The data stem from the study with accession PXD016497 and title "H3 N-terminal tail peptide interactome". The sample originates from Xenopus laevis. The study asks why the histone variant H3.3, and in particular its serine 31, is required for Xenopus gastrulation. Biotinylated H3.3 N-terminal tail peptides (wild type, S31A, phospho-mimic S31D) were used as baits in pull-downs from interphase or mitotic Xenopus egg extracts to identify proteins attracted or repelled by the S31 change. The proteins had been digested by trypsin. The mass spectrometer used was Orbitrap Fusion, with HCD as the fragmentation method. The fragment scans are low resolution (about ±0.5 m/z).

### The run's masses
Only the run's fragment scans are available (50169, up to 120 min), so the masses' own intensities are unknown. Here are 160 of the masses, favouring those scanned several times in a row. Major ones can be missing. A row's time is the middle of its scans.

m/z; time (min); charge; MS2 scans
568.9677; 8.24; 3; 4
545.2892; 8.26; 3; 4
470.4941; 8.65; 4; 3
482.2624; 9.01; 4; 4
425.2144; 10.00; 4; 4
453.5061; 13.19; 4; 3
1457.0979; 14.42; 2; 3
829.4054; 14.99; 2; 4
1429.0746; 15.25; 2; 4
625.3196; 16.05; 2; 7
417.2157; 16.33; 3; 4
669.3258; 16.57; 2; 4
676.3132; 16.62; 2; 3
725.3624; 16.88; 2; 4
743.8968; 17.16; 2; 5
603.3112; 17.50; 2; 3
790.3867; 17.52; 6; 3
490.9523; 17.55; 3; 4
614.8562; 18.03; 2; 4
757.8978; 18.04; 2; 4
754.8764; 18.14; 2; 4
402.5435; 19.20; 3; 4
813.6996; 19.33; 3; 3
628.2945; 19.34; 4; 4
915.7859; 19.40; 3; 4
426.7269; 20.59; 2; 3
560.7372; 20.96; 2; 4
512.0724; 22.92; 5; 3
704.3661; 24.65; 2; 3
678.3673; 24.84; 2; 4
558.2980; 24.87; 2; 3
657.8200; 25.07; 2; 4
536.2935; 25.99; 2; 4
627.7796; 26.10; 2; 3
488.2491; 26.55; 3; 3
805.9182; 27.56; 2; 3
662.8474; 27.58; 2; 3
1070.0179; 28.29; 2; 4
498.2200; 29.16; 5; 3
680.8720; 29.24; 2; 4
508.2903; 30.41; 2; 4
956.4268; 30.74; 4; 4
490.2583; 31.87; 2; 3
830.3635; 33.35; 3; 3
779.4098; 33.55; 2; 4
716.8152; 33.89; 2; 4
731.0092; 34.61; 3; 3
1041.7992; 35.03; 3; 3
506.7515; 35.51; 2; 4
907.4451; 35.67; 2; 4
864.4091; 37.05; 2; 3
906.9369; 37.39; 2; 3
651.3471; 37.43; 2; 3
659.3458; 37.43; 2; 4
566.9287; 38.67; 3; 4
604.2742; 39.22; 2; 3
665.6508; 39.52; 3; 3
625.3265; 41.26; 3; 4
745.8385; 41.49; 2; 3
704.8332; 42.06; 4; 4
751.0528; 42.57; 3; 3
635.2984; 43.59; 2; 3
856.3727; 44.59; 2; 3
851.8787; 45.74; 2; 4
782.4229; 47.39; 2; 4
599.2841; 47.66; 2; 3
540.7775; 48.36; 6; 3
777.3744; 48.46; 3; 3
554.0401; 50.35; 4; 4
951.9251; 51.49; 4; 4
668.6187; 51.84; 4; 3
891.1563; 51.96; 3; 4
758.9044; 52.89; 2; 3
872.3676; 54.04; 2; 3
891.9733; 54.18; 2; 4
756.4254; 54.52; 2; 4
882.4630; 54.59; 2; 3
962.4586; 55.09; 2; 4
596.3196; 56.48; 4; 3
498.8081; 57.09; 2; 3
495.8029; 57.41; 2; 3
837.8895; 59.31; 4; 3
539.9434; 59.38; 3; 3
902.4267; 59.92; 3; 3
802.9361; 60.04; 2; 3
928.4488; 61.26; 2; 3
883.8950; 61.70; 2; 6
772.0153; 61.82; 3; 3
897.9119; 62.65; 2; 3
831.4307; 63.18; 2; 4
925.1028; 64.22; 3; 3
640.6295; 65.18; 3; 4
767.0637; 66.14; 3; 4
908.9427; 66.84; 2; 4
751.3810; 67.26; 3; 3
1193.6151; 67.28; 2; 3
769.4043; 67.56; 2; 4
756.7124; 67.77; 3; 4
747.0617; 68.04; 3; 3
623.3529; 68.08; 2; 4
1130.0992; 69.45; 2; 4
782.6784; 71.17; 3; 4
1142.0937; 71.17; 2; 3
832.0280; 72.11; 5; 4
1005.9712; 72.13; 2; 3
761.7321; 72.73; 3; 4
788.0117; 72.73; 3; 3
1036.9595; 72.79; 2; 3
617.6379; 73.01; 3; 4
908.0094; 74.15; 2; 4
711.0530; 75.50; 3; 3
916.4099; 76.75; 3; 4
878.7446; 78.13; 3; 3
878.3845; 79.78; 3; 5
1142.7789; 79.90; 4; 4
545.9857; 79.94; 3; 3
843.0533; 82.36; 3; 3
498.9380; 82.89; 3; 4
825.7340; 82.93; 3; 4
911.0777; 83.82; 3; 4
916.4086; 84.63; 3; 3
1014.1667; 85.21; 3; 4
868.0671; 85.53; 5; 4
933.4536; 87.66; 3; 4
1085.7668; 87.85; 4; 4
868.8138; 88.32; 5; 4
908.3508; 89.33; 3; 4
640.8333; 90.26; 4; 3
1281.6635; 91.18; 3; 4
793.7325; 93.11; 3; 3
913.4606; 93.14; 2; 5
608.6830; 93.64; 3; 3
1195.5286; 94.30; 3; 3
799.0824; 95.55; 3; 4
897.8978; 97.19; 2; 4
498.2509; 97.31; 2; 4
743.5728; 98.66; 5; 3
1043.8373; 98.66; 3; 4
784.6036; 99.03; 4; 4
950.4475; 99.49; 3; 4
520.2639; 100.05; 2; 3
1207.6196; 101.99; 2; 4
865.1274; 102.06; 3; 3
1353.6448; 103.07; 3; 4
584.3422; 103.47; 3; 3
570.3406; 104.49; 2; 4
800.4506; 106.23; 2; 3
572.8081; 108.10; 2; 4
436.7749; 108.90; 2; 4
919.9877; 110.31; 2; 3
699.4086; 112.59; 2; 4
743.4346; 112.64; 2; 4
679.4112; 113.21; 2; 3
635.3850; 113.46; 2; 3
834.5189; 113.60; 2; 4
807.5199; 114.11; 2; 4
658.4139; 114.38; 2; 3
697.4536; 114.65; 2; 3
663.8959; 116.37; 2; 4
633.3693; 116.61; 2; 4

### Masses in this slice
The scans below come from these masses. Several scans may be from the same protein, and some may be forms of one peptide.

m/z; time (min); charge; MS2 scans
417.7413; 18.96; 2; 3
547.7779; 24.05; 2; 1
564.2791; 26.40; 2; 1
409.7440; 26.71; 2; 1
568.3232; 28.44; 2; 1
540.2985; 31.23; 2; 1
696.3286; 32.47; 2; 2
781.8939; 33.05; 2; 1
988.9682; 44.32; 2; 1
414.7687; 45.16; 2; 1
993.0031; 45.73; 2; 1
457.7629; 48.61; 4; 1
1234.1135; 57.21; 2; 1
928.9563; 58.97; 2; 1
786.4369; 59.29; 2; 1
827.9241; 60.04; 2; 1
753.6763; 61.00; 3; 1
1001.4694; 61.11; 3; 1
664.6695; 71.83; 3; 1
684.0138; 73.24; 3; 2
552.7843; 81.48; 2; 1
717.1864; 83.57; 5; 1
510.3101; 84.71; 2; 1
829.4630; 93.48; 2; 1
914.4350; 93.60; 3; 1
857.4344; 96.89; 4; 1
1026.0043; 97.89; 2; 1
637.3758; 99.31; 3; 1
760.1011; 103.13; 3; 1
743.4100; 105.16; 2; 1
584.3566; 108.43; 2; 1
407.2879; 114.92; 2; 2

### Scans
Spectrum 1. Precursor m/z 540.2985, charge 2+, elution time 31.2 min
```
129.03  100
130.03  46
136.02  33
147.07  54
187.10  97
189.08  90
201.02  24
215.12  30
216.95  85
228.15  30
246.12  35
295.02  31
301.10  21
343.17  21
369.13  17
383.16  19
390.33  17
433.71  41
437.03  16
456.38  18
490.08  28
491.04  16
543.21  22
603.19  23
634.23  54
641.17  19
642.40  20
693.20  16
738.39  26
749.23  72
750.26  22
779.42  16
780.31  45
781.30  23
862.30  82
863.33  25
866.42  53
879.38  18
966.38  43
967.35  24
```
Best hit: ISVSFYHVK - confident
Peak assignments:
129.03 y1-H2O+
136.02 immonium Y
147.07 y1+
201.02 b2+
228.15 y2-H2O+
246.12 y2+
369.13 b4-H2O+
383.16 y3+
693.20 y5+
780.31 y6+
781.30 y6+ M+1
879.38 y7+
966.38 y8+
967.35 y8+ M+1

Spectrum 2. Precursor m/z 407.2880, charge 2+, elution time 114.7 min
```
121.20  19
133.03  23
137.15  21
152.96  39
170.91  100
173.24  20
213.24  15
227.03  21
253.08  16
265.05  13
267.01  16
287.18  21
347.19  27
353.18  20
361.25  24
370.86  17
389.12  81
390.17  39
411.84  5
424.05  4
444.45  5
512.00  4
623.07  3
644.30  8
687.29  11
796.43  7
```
Best hit: unassigned

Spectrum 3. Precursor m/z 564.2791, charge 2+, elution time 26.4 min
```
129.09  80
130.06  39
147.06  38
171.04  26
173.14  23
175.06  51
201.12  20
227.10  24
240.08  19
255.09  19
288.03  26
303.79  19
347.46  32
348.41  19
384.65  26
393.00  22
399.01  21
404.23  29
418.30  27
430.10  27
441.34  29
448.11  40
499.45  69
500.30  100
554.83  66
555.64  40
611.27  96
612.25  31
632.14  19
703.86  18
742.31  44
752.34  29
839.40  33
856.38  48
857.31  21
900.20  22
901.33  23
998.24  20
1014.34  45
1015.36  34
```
Best hit: LGTNMYSVSR - confident
Peak assignments:
171.04 b2+
175.06 y1+
255.09 b3-NH3+
430.10 y4-H2O+
448.11 y4+
611.27 y5+
612.25 y5+ M+1
742.31 y6+
856.38 y7+
857.31 y7+ M+1
1014.34 y9+
1015.36 y9+ M+1

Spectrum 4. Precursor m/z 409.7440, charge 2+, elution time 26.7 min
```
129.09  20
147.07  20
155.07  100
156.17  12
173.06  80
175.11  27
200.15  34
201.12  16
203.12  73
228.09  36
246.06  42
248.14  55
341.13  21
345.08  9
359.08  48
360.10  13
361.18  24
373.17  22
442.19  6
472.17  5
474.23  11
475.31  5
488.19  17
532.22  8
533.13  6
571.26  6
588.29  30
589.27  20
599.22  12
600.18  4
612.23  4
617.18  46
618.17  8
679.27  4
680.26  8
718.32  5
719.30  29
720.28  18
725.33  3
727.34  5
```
Best hit: VMNLITK - confident
Peak assignments:
129.09 y1-H2O+
147.07 y1+
203.12 a2+
248.14 y2+
345.08 b3+
361.18 y3+
474.23 y4+
588.29 y5+
719.30 y6+

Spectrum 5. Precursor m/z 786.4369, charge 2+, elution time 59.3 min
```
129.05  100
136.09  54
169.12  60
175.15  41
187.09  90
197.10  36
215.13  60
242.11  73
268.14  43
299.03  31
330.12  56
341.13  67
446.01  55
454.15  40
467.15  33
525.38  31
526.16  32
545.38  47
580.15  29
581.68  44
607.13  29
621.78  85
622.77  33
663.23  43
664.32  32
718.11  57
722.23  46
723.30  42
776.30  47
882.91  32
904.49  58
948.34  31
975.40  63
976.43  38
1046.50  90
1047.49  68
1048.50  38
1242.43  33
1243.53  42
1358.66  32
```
Best hit: TLDPVAAQLTSSVAAK - probable
Peak assignments:
129.05 y1-H2O+
187.09 a2+
197.10 b2-H2O+
215.13 b2+
330.12 b3+
526.16 b5+
580.15 b6-NH3+
621.78 y13++
663.23 y7+
776.30 y8+
904.49 y9+
975.40 y10+
976.43 y10+ M+1
1046.50 y11+
1047.49 y11+ M+1
1242.43 y13+

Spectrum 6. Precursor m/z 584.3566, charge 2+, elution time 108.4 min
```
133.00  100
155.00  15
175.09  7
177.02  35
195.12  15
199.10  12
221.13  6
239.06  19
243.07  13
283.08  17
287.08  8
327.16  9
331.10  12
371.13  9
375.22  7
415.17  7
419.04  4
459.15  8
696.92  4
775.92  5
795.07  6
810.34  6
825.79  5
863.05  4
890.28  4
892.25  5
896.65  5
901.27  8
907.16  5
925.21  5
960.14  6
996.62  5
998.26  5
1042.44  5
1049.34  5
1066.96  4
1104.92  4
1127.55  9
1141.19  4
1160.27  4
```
Best hit: unidentified

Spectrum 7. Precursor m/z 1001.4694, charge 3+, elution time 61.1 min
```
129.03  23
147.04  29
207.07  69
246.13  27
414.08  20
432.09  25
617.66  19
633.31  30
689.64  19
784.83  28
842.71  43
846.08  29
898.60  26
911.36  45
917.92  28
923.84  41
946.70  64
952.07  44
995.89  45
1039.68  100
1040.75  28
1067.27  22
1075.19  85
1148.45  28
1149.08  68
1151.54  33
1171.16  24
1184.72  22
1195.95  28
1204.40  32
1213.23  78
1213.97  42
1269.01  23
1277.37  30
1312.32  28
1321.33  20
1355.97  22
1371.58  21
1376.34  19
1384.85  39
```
Best hit: SFGSAQEFAWAHDSSEYAIRESNSVVK - confident
Peak assignments:
129.03 y1-H2O+
147.04 y1+
207.07 a2+
246.13 y2+
432.09 y4+ or b5-H2O+
633.31 y6+
784.83 y14++
842.71 y15++
846.08 y22-H2O+++ or y22-NH3+++
898.60 y24-H2O+++
911.36 y16++
923.84 y25+++
946.70 y17++
995.89 precursor-H2O+++
1039.68 y18++
1075.19 y19++
1148.45 y20++
1213.23 y21++
1277.37 y22++ or b23-H2O++
1355.97 y24++
1384.85 y25++

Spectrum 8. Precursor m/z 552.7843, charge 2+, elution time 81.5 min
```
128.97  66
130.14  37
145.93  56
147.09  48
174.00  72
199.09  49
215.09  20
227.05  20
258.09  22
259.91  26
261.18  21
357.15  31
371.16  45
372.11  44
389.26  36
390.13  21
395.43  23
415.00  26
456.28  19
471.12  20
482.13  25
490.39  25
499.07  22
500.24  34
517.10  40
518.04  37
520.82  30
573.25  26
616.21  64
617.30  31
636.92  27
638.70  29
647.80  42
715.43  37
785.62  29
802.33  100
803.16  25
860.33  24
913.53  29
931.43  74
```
Best hit: [Acetyl]-MESVVQELK - confident
Peak assignments:
128.97 y1-H2O+
145.93 a1+
174.00 b1+
259.91 y2+
389.26 y3+
471.12 b4-H2O+
517.10 y4+
616.21 y5+
617.30 y5+ M+1
715.43 y6+
802.33 y7+
803.16 y7+ M+1
913.53 y8-H2O+
931.43 y8+

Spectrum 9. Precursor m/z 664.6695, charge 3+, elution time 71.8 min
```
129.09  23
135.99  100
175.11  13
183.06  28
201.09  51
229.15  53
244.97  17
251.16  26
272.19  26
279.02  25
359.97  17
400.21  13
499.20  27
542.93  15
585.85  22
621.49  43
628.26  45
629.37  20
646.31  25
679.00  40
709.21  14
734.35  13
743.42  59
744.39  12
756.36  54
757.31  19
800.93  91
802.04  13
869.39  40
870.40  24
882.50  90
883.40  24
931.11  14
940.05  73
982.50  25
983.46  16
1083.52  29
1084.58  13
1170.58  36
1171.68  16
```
Best hit: LDYDEDASTLLKEVQPR - confident
Peak assignments:
135.99 immonium Y
175.11 y1+
201.09 a2+
229.15 b2+
272.19 y2+
400.21 y3+
499.20 y4+
585.85 y10++
621.49 y11++
628.26 y5+
629.37 y5+ M+1
679.00 y12++
734.35 y13-H2O++
743.42 y13++
756.36 y6+
757.31 y6+ M+1
800.93 y14++
869.39 y7+
870.40 y7+ M+1
882.50 y15++
931.11 y16-H2O++
940.05 y16++
982.50 y8+
983.46 y8+ M+1
1083.52 y9+
1084.58 y9+ M+1
1170.58 y10+
1171.68 y10+ M+1

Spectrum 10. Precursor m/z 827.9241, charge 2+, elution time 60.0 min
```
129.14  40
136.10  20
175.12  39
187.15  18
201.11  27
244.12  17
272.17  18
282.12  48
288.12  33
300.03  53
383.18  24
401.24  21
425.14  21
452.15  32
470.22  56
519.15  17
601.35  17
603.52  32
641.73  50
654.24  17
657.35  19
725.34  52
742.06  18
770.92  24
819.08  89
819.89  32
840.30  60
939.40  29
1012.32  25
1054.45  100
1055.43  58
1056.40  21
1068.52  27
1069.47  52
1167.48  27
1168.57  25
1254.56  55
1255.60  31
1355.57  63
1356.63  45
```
Best hit: [Acetyl]-ASVTSIDVDATQHLR - confident
Peak assignments:
175.12 y1+
201.11 b2+
272.17 a3+
282.12 b3-H2O+
288.12 y2+
300.03 b3+
383.18 b4-H2O+
401.24 b4+
425.14 y3+
470.22 y8++ or b5-H2O+
601.35 b6+
654.24 y5+
725.34 y6+
819.08 precursor-H2O++
840.30 y7+
939.40 y8+
1054.45 y9+
1055.43 y9+ M+1
1167.48 y10+
1168.57 y10+ M+1
1254.56 y11+
1255.60 y11+ M+1
1355.57 y12+
1356.63 y12+ M+1

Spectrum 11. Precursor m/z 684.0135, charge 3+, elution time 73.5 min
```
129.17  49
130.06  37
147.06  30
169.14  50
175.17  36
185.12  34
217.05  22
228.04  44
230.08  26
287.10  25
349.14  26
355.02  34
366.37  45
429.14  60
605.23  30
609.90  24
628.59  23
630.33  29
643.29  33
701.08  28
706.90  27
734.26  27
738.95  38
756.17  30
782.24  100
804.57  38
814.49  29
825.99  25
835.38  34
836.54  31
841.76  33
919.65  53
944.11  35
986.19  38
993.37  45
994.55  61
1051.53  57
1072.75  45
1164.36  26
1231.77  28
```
Best hit: unknown

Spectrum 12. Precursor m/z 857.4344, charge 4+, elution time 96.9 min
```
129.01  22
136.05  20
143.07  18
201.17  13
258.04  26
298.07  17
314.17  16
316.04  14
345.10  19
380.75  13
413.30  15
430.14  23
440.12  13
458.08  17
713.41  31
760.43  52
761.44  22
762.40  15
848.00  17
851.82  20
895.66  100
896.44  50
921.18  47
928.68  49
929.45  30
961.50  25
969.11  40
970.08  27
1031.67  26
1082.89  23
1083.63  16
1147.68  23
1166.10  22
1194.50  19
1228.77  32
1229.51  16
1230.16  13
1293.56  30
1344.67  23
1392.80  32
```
Best hit: AADSLADPTEYENLFPGLKEAYAAEPFLKQK - confident
Peak assignments:
129.01 y1-H2O+
136.05 immonium Y
143.07 b2+
258.04 b3+
345.10 b4+
380.75 y6++
430.14 a5+
440.12 b5-H2O+
458.08 b5+
760.43 y6+
761.44 y6+ M+1
895.66 y16++
928.68 y24+++
969.11 y17++
1031.67 y9+
1082.89 y19++
1194.50 y10+
1228.77 y21++
1293.56 y22++

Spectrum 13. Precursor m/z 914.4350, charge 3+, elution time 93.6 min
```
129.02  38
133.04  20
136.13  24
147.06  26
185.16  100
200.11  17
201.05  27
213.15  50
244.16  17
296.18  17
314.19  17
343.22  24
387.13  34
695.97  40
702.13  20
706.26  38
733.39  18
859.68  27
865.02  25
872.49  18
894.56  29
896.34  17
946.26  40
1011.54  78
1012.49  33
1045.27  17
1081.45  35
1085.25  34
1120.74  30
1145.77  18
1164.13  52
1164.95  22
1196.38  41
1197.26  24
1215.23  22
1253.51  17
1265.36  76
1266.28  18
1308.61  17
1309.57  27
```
Best hit: LVTTSAFMCNSPVHEIYDGIGEMVK - confident
Peak assignments:
129.02 y1-H2O+
136.13 immonium Y
147.06 y1+
185.16 a2+
213.15 b2+
296.18 b3-H2O+
314.19 b3+
695.97 y12++
733.39 y7+
894.56 y16++
946.26 y17++
1011.54 y9+ or y18++
1085.25 y19++
1120.74 y20++
1164.13 y21++
1253.51 y11+
1265.36 y23++

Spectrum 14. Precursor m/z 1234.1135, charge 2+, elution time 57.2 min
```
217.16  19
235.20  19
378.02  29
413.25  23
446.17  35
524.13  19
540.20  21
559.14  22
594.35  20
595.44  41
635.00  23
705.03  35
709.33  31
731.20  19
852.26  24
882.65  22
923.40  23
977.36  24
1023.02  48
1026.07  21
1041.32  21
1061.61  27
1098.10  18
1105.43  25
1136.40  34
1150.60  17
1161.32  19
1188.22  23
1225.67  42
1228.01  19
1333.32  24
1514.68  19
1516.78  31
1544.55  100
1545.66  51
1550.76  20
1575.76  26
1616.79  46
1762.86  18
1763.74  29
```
Best hit: AGAQTEFFAPNIDQMHVVNHIK - probable
Peak assignments:
540.20 b6-H2O+
705.03 b7+
709.33 y6+
852.26 b8+
923.40 b9+
977.36 y8+
1061.61 y18-H2O++
1105.43 y9+
1333.32 y11+
1544.55 y13+
1545.66 y13+ M+1
1762.86 y15+

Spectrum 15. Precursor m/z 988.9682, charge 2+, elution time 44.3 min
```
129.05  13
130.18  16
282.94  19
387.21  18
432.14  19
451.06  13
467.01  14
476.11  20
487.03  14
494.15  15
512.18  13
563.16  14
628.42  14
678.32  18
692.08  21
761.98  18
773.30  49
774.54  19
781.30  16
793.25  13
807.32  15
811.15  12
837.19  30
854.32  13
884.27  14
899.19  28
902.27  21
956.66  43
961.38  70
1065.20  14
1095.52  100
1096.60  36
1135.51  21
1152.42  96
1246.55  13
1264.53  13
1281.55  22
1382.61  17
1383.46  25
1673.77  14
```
Best hit: MTAGAYTEGPPQPLSAEEK - confident
Peak assignments:
129.05 y1-H2O+
387.21 y3-H2O+
432.14 b5+
476.11 y4+
563.16 y5+
678.32 b7-H2O+
692.08 y13++
773.30 y7+
807.32 b8-H2O+
837.19 y16++
854.32 a9+
884.27 y8-NH3+
961.38 b10-H2O+
1095.52 y10+
1096.60 y10+ M+1
1135.51 y11-NH3+
1152.42 y11+
1264.53 y12-NH3+
1281.55 y12+
1382.61 y13+
1673.77 y16+

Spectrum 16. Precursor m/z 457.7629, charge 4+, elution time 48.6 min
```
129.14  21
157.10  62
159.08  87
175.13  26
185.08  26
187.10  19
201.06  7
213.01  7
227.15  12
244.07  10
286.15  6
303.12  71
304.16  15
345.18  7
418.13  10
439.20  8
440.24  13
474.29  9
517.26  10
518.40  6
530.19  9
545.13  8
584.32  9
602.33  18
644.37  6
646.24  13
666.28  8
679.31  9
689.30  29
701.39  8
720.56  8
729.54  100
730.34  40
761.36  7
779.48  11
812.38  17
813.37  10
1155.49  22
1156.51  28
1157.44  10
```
Best hit: ALSVGLLRGSIDEVDKR - confident
Peak assignments:
157.10 a2+ or y1-H2O+
175.13 y1+
185.08 b2+
244.07 a3+
286.15 y2-NH3+
303.12 y2+
418.13 y3+
517.26 y4+
644.37 y11++
646.24 y5+
701.39 y12++
720.56 y13-H2O++
729.54 y13++
761.36 y6+
1156.51 y10-H2O+
1157.44 y10-H2O+ M+1

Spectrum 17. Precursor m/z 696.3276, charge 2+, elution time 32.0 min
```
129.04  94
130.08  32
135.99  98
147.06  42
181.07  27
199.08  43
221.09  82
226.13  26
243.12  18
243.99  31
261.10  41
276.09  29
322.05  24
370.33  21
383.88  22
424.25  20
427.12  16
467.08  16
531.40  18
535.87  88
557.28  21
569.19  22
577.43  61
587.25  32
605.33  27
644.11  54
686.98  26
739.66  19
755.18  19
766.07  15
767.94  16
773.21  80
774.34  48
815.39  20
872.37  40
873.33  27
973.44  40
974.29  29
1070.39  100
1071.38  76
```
Best hit: YGTPTVEGYYNK - confident
Peak assignments:
129.04 y1-H2O+
147.06 y1+
221.09 b2+
243.12 y2-H2O+
261.10 y2+
322.05 b3+
424.25 y3+
535.87 y9++
569.19 y4-H2O+
587.25 y4+
644.11 y5+
773.21 y6+
774.34 y6+ M+1
872.37 y7+
873.33 y7+ M+1
973.44 y8+
974.29 y8+ M+1
1070.39 y9+
1071.38 y9+ M+1

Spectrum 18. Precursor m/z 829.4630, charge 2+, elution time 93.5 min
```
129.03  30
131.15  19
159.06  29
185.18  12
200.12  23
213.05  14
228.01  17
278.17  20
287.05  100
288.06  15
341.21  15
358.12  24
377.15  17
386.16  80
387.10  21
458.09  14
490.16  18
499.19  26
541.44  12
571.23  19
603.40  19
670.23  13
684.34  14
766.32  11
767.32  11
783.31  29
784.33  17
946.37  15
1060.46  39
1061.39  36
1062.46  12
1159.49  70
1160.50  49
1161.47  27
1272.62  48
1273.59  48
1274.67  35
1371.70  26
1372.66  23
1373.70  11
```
Best hit: SAQVIVNDVELLVMK - confident
Peak assignments:
129.03 y1-H2O+
131.15 a2+
159.06 b2+
278.17 y2+
287.05 b3+
358.12 a4+
377.15 y3+
386.16 b4+
387.10 b4+ M+1
490.16 y4+
499.19 b5+
571.23 y10-H2O++
603.40 y5+
684.34 a7+
946.37 y8+
1060.46 y9+
1159.49 y10+
1160.50 y10+ M+1
1272.62 y11+
1273.59 y11+ M+1
1371.70 y12+
1372.66 y12+ M+1

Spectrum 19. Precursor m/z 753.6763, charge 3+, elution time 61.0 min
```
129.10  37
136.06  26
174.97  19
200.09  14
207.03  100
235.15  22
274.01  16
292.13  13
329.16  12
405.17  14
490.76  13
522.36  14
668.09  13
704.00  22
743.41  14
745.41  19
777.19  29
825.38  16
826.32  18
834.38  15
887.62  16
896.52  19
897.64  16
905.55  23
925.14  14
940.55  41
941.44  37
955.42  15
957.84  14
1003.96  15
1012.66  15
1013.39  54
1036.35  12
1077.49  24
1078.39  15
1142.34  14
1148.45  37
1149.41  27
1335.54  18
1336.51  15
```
Against scan 7, the neutral mass is about 743.38 Da lighter. Moved by the same mass, divided by the ion's charge: scan 7's y18++ to 668.09 (y11++ here), y20++ to 777.19 (y13++ here), y25++ to 1013.39 (y18++ here).
Best hit: SFGSAQEFAWAHDSSEYAIR - confident
Peak assignments:
136.06 immonium Y
174.97 y1+
207.03 a2+
235.15 b2+
274.01 b3-H2O+
292.13 b3+
522.36 y4+
668.09 y11++
777.19 y13++
825.38 y7+
826.32 a8+
896.52 y15-H2O++
905.55 y15++
925.14 b9+
940.55 y8+
1003.96 y18-H2O++
1013.39 y18++
1077.49 y9+
1078.39 y9+ M+1
1148.45 y10+
1149.41 y10+ M+1

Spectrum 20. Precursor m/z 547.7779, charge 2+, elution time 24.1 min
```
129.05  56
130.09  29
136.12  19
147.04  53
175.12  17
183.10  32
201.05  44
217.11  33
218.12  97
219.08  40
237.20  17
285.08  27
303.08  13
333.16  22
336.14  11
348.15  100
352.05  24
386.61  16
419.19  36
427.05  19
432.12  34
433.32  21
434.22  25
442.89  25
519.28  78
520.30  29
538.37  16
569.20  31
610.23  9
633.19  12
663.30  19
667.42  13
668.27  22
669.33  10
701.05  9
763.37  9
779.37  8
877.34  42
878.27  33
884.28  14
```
Best hit: [Gln->pyro-Glu]-QVSEVHVDAK - confident
Peak assignments:
129.05 y1-H2O+
147.04 y1+
183.10 a2+
201.05 y2-NH3+
218.12 y2+
285.08 y5++
333.16 y3+
427.05 b4+
432.12 y4+
442.89 y8++
569.20 y5+
663.30 b6+
668.27 y6+
669.33 y6+ M+1
779.37 y7-H2O+
877.34 b8+
884.28 y8+

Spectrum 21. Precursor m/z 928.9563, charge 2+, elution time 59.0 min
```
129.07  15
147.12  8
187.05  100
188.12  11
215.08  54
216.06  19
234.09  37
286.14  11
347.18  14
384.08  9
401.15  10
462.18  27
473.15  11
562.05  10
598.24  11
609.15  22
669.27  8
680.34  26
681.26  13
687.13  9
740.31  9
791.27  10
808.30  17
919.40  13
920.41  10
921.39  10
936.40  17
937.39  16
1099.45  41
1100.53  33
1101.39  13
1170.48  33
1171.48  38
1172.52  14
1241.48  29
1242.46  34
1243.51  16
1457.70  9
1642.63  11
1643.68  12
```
Best hit: TIADSQAAYQQAFDISK - confident
Peak assignments:
129.07 y1-H2O+
147.12 y1+
187.05 a2+
215.08 b2+
234.09 y2+
286.14 b3+
347.18 y3+
384.08 b4-NH3+
401.15 b4+
462.18 y4+
598.24 b6-H2O+
609.15 y5+
669.27 b7-H2O+
680.34 y6+
681.26 y6+ M+1
687.13 b7+
740.31 b8-H2O+
791.27 y7-NH3+
808.30 y7+
919.40 y8-NH3+
921.39 b9+
936.40 y8+
1099.45 y9+
1100.53 y9+ M+1
1170.48 y10+
1241.48 y11+
1642.63 y15+
1643.68 y15+ M+1

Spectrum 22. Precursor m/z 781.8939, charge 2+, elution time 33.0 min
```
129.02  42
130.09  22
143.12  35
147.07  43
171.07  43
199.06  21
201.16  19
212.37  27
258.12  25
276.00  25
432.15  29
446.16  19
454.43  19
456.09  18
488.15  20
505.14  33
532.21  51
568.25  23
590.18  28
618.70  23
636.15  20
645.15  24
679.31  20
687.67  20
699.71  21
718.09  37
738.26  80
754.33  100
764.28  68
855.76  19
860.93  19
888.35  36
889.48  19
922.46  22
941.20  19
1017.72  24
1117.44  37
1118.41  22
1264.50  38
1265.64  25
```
Best hit: AVQFTQENLGQAEK - confident
Peak assignments:
129.02 y1-H2O+
143.12 a2+
147.07 y1+
171.07 b2+
258.12 y2-H2O+
276.00 y2+
446.16 b4+
532.21 y5+
645.15 y6+
888.35 y8+
889.48 y8+ M+1
1117.44 y10+
1118.41 y10+ M+1
1264.50 y11+
1265.64 y11+ M+1

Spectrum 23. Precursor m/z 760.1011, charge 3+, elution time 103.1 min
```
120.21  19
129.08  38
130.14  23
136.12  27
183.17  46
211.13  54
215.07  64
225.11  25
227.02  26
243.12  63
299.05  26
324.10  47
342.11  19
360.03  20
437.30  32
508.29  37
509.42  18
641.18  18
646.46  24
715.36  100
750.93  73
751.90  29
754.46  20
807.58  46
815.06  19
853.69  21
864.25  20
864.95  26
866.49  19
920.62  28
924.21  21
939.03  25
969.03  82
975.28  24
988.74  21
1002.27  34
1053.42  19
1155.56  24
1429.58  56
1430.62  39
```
Best hit: ELVPLLLAPENLVEKEISGSK - probable
Peak assignments:
129.08 y1-H2O+
215.07 a2+
225.11 b2-H2O+
243.12 b2+
324.10 b3-H2O+
342.11 b3+
646.46 y18+++
715.36 y13++
750.93 y14++
754.46 precursor-H2O+++
807.58 y15++
864.25 y16++
920.62 y17++
969.03 y18++
1429.58 y13+
1430.62 y13+ M+1

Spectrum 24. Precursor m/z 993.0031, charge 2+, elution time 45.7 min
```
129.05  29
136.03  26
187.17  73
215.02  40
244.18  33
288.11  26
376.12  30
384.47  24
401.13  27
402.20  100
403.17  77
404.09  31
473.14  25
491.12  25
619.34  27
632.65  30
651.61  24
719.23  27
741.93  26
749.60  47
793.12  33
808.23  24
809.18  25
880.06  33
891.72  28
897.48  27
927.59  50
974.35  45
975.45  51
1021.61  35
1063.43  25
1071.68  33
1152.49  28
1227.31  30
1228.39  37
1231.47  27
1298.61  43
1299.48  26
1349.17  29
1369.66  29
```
Compared with scan 21, this peptide measures about 128.09 Da heavier. Recurring here: scan 21's b2+ and b4+. Shifted by that mass: that scan's y6+ to 808.23 (y7+ here), y9+ to 1227.31 (y10+ here), y10+ to 1298.61 (y11+ here), y11+ to 1369.66 (y12+ here).
Best hit: TIADSQAAYQQAFDISKK - probable
Peak assignments:
129.05 y1-H2O+
136.03 immonium Y
187.17 a2+
215.02 b2+
401.13 b4+
719.23 y6-H2O+
749.60 y13++
793.12 y14++
808.23 y7+
1227.31 y10+
1231.47 b12-NH3+
1298.61 y11+
1299.48 y11+ M+1
1369.66 y12+

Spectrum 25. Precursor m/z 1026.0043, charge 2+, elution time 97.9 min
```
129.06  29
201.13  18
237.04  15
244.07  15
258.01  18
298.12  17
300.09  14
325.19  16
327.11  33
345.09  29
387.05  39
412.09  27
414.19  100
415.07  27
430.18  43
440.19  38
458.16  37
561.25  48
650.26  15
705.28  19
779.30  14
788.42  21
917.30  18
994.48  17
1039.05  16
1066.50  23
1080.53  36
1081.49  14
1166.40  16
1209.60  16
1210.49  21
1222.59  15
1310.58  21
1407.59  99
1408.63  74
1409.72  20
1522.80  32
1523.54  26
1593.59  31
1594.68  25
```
Against scan 12, this peptide measures about 1375.71 Da lighter. The peaks in common include that scan's b3+, b4+ and b5+.
Best hit: AADSLADPTEYENLFPGLK - confident
Peak assignments:
129.06 y1-H2O+
258.01 b3+
300.09 y3-NH3+
327.11 b4-H2O+
345.09 b4+
414.19 y4+
415.07 y4+ M+1
430.18 a5+
440.19 b5-H2O+
458.16 b5+
561.25 y5+
788.42 y7+
917.30 y8+
1080.53 y9+
1081.49 y9+ M+1
1209.60 y10+
1310.58 y11+
1407.59 y12+
1408.63 y12+ M+1
1522.80 y13+
1593.59 y14+
1594.68 y14+ M+1

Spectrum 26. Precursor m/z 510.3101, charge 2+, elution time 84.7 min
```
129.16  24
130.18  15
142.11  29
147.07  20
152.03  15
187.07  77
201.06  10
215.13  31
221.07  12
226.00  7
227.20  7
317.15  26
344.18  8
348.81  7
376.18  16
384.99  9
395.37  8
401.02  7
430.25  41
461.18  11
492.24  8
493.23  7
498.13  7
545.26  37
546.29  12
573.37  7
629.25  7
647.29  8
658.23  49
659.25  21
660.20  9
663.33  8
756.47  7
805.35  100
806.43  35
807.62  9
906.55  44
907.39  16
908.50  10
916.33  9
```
Best hit: LTFLDLGLK - confident
Peak assignments:
147.07 y1+
187.07 a2+
215.13 b2+
317.15 y3+
344.18 b3-H2O+
430.25 y4+
545.26 y5+
546.29 y5+ M+1
658.23 y6+
659.25 y6+ M+1
805.35 y7+
806.43 y7+ M+1
906.55 y8+
907.39 y8+ M+1

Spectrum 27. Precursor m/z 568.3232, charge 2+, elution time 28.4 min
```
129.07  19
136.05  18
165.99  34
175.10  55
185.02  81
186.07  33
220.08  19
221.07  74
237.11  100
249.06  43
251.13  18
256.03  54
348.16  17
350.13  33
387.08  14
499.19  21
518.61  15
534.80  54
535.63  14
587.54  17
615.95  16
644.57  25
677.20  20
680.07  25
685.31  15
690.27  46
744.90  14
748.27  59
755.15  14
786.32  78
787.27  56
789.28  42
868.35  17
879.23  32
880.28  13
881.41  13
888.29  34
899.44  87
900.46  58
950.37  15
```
Best hit: VHITWVQPR - confident
Peak assignments:
175.10 y1+
220.08 b2-NH3+
237.11 b2+
350.13 b3+
499.19 y4+
685.31 y5+
786.32 y6+
881.41 y7-H2O+
899.44 y7+
900.46 y7+ M+1

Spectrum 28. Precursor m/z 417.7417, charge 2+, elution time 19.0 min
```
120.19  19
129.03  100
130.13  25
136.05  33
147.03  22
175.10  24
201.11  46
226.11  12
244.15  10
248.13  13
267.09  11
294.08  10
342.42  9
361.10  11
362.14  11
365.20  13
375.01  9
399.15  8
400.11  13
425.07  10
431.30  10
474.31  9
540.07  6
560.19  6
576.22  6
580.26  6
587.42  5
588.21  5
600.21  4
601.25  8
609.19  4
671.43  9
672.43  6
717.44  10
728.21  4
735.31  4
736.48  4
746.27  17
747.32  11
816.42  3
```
Against scan 4, this peptide measures about 16.00 Da heavier. The peaks in common include scan 4's y1+, y2+ and y4+. Moved by the same mass: that scan's b3+ to 361.10, y6+ to 735.31.
Best hit: VM[Oxidation]NLITK - confident
Peak assignments:
129.03 y1-H2O+
147.03 y1+
248.13 y2+
361.10 b3+
474.31 y4+
587.42 b5+
717.44 y6-H2O+
735.31 y6+

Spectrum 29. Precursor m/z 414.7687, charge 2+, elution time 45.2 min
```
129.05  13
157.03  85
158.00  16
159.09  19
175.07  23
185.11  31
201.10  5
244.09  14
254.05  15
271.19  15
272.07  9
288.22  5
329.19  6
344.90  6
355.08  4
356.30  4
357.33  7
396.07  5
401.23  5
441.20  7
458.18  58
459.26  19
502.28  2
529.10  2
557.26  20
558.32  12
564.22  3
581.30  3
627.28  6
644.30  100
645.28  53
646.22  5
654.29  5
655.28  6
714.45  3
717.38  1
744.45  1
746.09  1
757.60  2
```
Best hit: ALSVGLLR - confident
Peak assignments:
157.03 a2+ or y1-H2O+
175.07 y1+
185.11 b2+
244.09 a3+
254.05 b3-H2O+
272.07 b3+
288.22 y2+
401.23 y3+
441.20 y4-NH3+
458.18 y4+
459.26 y4+ M+1
557.26 y5+
627.28 y6-NH3+
644.30 y6+
645.28 y6+ M+1
654.29 b7+

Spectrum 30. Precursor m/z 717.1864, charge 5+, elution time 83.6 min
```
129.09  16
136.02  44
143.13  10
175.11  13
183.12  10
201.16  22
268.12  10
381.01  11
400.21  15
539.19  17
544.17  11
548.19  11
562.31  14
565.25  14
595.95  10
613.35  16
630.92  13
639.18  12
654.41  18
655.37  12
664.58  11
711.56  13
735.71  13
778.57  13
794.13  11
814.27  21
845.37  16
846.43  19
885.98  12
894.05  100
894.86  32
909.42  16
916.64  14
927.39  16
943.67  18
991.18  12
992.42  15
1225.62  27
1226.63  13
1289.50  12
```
Best hit: EVSTQIRLPPGEYIIVPSTFEPHKEADFIIR - probable
Peak assignments:
136.02 immonium Y
175.11 y1+
201.16 y3++ or a2+
548.19 y4+
613.35 y10++
654.41 b12++
735.71 b13++
814.27 b7+
845.37 y7-H2O+ or y14++
846.43 y7-NH3+
885.98 y23+++
894.05 y15++
909.42 b8-H2O+
927.39 b8+
943.67 y16++
1225.62 y10+
1226.63 y10+ M+1
1289.50 b12-H2O+

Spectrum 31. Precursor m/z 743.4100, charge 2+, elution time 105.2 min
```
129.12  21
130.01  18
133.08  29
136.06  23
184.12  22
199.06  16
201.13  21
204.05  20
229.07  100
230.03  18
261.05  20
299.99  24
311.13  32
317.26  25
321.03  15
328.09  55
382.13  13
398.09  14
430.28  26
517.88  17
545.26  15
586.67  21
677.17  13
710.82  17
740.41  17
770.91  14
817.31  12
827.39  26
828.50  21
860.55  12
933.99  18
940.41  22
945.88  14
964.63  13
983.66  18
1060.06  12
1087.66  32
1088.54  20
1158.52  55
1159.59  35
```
Best hit: NNVAFLSYFLLGK - confident
Peak assignments:
129.12 y1-H2O+
136.06 immonium Y
201.13 a2+
204.05 y2+
229.07 b2+
299.99 a3+ or y3-NH3+
311.13 b3-NH3+
317.26 y3+
328.09 b3+
382.13 b4-NH3+
430.28 y4+
740.41 y6+
827.39 y7+
940.41 y8+
1087.66 y9+
1088.54 y9+ M+1
1158.52 y10+
1159.59 y10+ M+1

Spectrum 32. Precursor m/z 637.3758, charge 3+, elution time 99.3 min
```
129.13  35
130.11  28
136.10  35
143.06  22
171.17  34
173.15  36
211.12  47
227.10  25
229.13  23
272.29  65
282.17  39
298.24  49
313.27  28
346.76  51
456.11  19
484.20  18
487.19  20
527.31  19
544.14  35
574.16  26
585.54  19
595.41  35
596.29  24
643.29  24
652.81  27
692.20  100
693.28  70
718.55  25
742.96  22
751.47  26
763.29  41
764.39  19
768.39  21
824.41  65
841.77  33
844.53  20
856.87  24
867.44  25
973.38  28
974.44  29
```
Best hit: AVLQALEVLPLAPPPEPR - probable
Peak assignments:
143.06 a2+
171.17 b2+
272.29 y2+
298.24 y5++
346.76 y6++
487.19 y9++
544.14 y10++
574.16 b11++
595.41 y5+
692.20 y6+
763.29 y7+
764.39 y7+ M+1
824.41 b8+
973.38 y9+

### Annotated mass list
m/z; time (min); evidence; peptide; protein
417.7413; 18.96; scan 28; VM[Oxidation]NLITK; st13.S
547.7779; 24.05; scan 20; [Gln->pyro-Glu]-QVSEVHVDAK; DJ-1/PfpI domain-containing protein (A0A974C6H4)
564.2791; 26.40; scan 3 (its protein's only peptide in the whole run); LGTNMYSVSR; Protein OSCP1 (A0A974HY74) (rests on one peptide)
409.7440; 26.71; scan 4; VMNLITK; st13.S
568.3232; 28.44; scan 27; VHITWVQPR; psmd13.S
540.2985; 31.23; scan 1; ISVSFYHVK; eif3b
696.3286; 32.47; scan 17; YGTPTVEGYYNK; pgm3.L
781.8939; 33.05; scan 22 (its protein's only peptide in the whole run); AVQFTQENLGQAEK; Endophilin-B2 (A0A974C2Q6) (rests on one peptide)
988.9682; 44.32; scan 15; MTAGAYTEGPPQPLSAEEK; a variant or close relative of Pabpn1l-a
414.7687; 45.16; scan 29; ALSVGLLR; psmd13.S
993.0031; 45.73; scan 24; TIADSQAAYQQAFDISKK; ywhaq.S
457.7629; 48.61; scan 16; ALSVGLLRGSIDEVDKR; psmd13.S
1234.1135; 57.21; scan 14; AGAQTEFFAPNIDQMHVVNHIK; DJ-1/PfpI domain-containing protein (A0A974C6H4)
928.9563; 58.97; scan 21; TIADSQAAYQQAFDISK; ywhaq.S
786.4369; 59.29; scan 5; TLDPVAAQLTSSVAAK; edc4
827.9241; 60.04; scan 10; [Acetyl]-ASVTSIDVDATQHLR; edc4
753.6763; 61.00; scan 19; SFGSAQEFAWAHDSSEYAIR; a variant or close relative of copb2.L
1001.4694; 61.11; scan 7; SFGSAQEFAWAHDSSEYAIRESNSVVK; a variant or close relative of copb2.L
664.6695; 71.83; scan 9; LDYDEDASTLLKEVQPR; st13.S
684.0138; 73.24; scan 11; unassigned; -
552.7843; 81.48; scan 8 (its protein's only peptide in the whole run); [Acetyl]-MESVVQELK; cacybp.S (rests on one peptide)
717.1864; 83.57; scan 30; EVSTQIRLPPGEYIIVPSTFEPHKEADFIIR; capn11.L
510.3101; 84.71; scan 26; LTFLDLGLK; smchd1.L
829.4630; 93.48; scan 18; SAQVIVNDVELLVMK; psmd13.S
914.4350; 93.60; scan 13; LVTTSAFMCNSPVHEIYDGIGEMVK; DJ-1/PfpI domain-containing protein (A0A974C6H4)
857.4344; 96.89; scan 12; AADSLADPTEYENLFPGLKEAYAAEPFLKQK; copb2.L
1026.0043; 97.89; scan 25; AADSLADPTEYENLFPGLK; copb2.L
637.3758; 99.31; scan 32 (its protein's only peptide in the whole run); AVLQALEVLPLAPPPEPR; atad2.L (rests on one peptide)
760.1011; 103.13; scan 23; ELVPLLLAPENLVEKEISGSK; Atlastin-2-like isoform X3 (A0A8J1KSK6)
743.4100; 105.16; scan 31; NNVAFLSYFLLGK; copb2.L
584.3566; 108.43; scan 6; unassigned; -
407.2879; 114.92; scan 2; unassigned; -

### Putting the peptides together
- Scans 4, 9 and 28: 2 peptides of MGC78939 protein (st13.S, Q6DEC8). These scans cover residues 209-225 and 364-370 of its 379 residues.
- Scans 5 and 10: 2 peptides of Enhancer of mRNA-decapping protein 4 (edc4, Q7ZXT3). These scans cover residues 2-16 and 1048-1063 of its 1391 residues.
- Scans 7, 12, 19, 25 and 31: 5 peptides of Coatomer subunit beta' (copb2.L, A0A8J0V9C2) or of its close relatives.
- Scans 13, 14 and 20: 3 peptides of DJ-1/PfpI domain-containing protein (XELAEV_18038698mg, A0A974C6H4). These scans cover residues 33-54, 182-191 and 194-218 of its 225 residues.
- Scans 16, 18, 27 and 29: 4 peptides of 26S proteasome non-ATPase regulatory subunit 13 (psmd13.S, Q66IX2). These scans cover residues 301-341 of its 378 residues.
- Scans 21 and 24: 2 peptides of Tyrosine 3-monooxygenase/tryptophan 5-monooxygenase activation protein theta S homeolog (ywhaq.S, Q7ZXH6). These scans cover residues 141-158 of its 246 residues.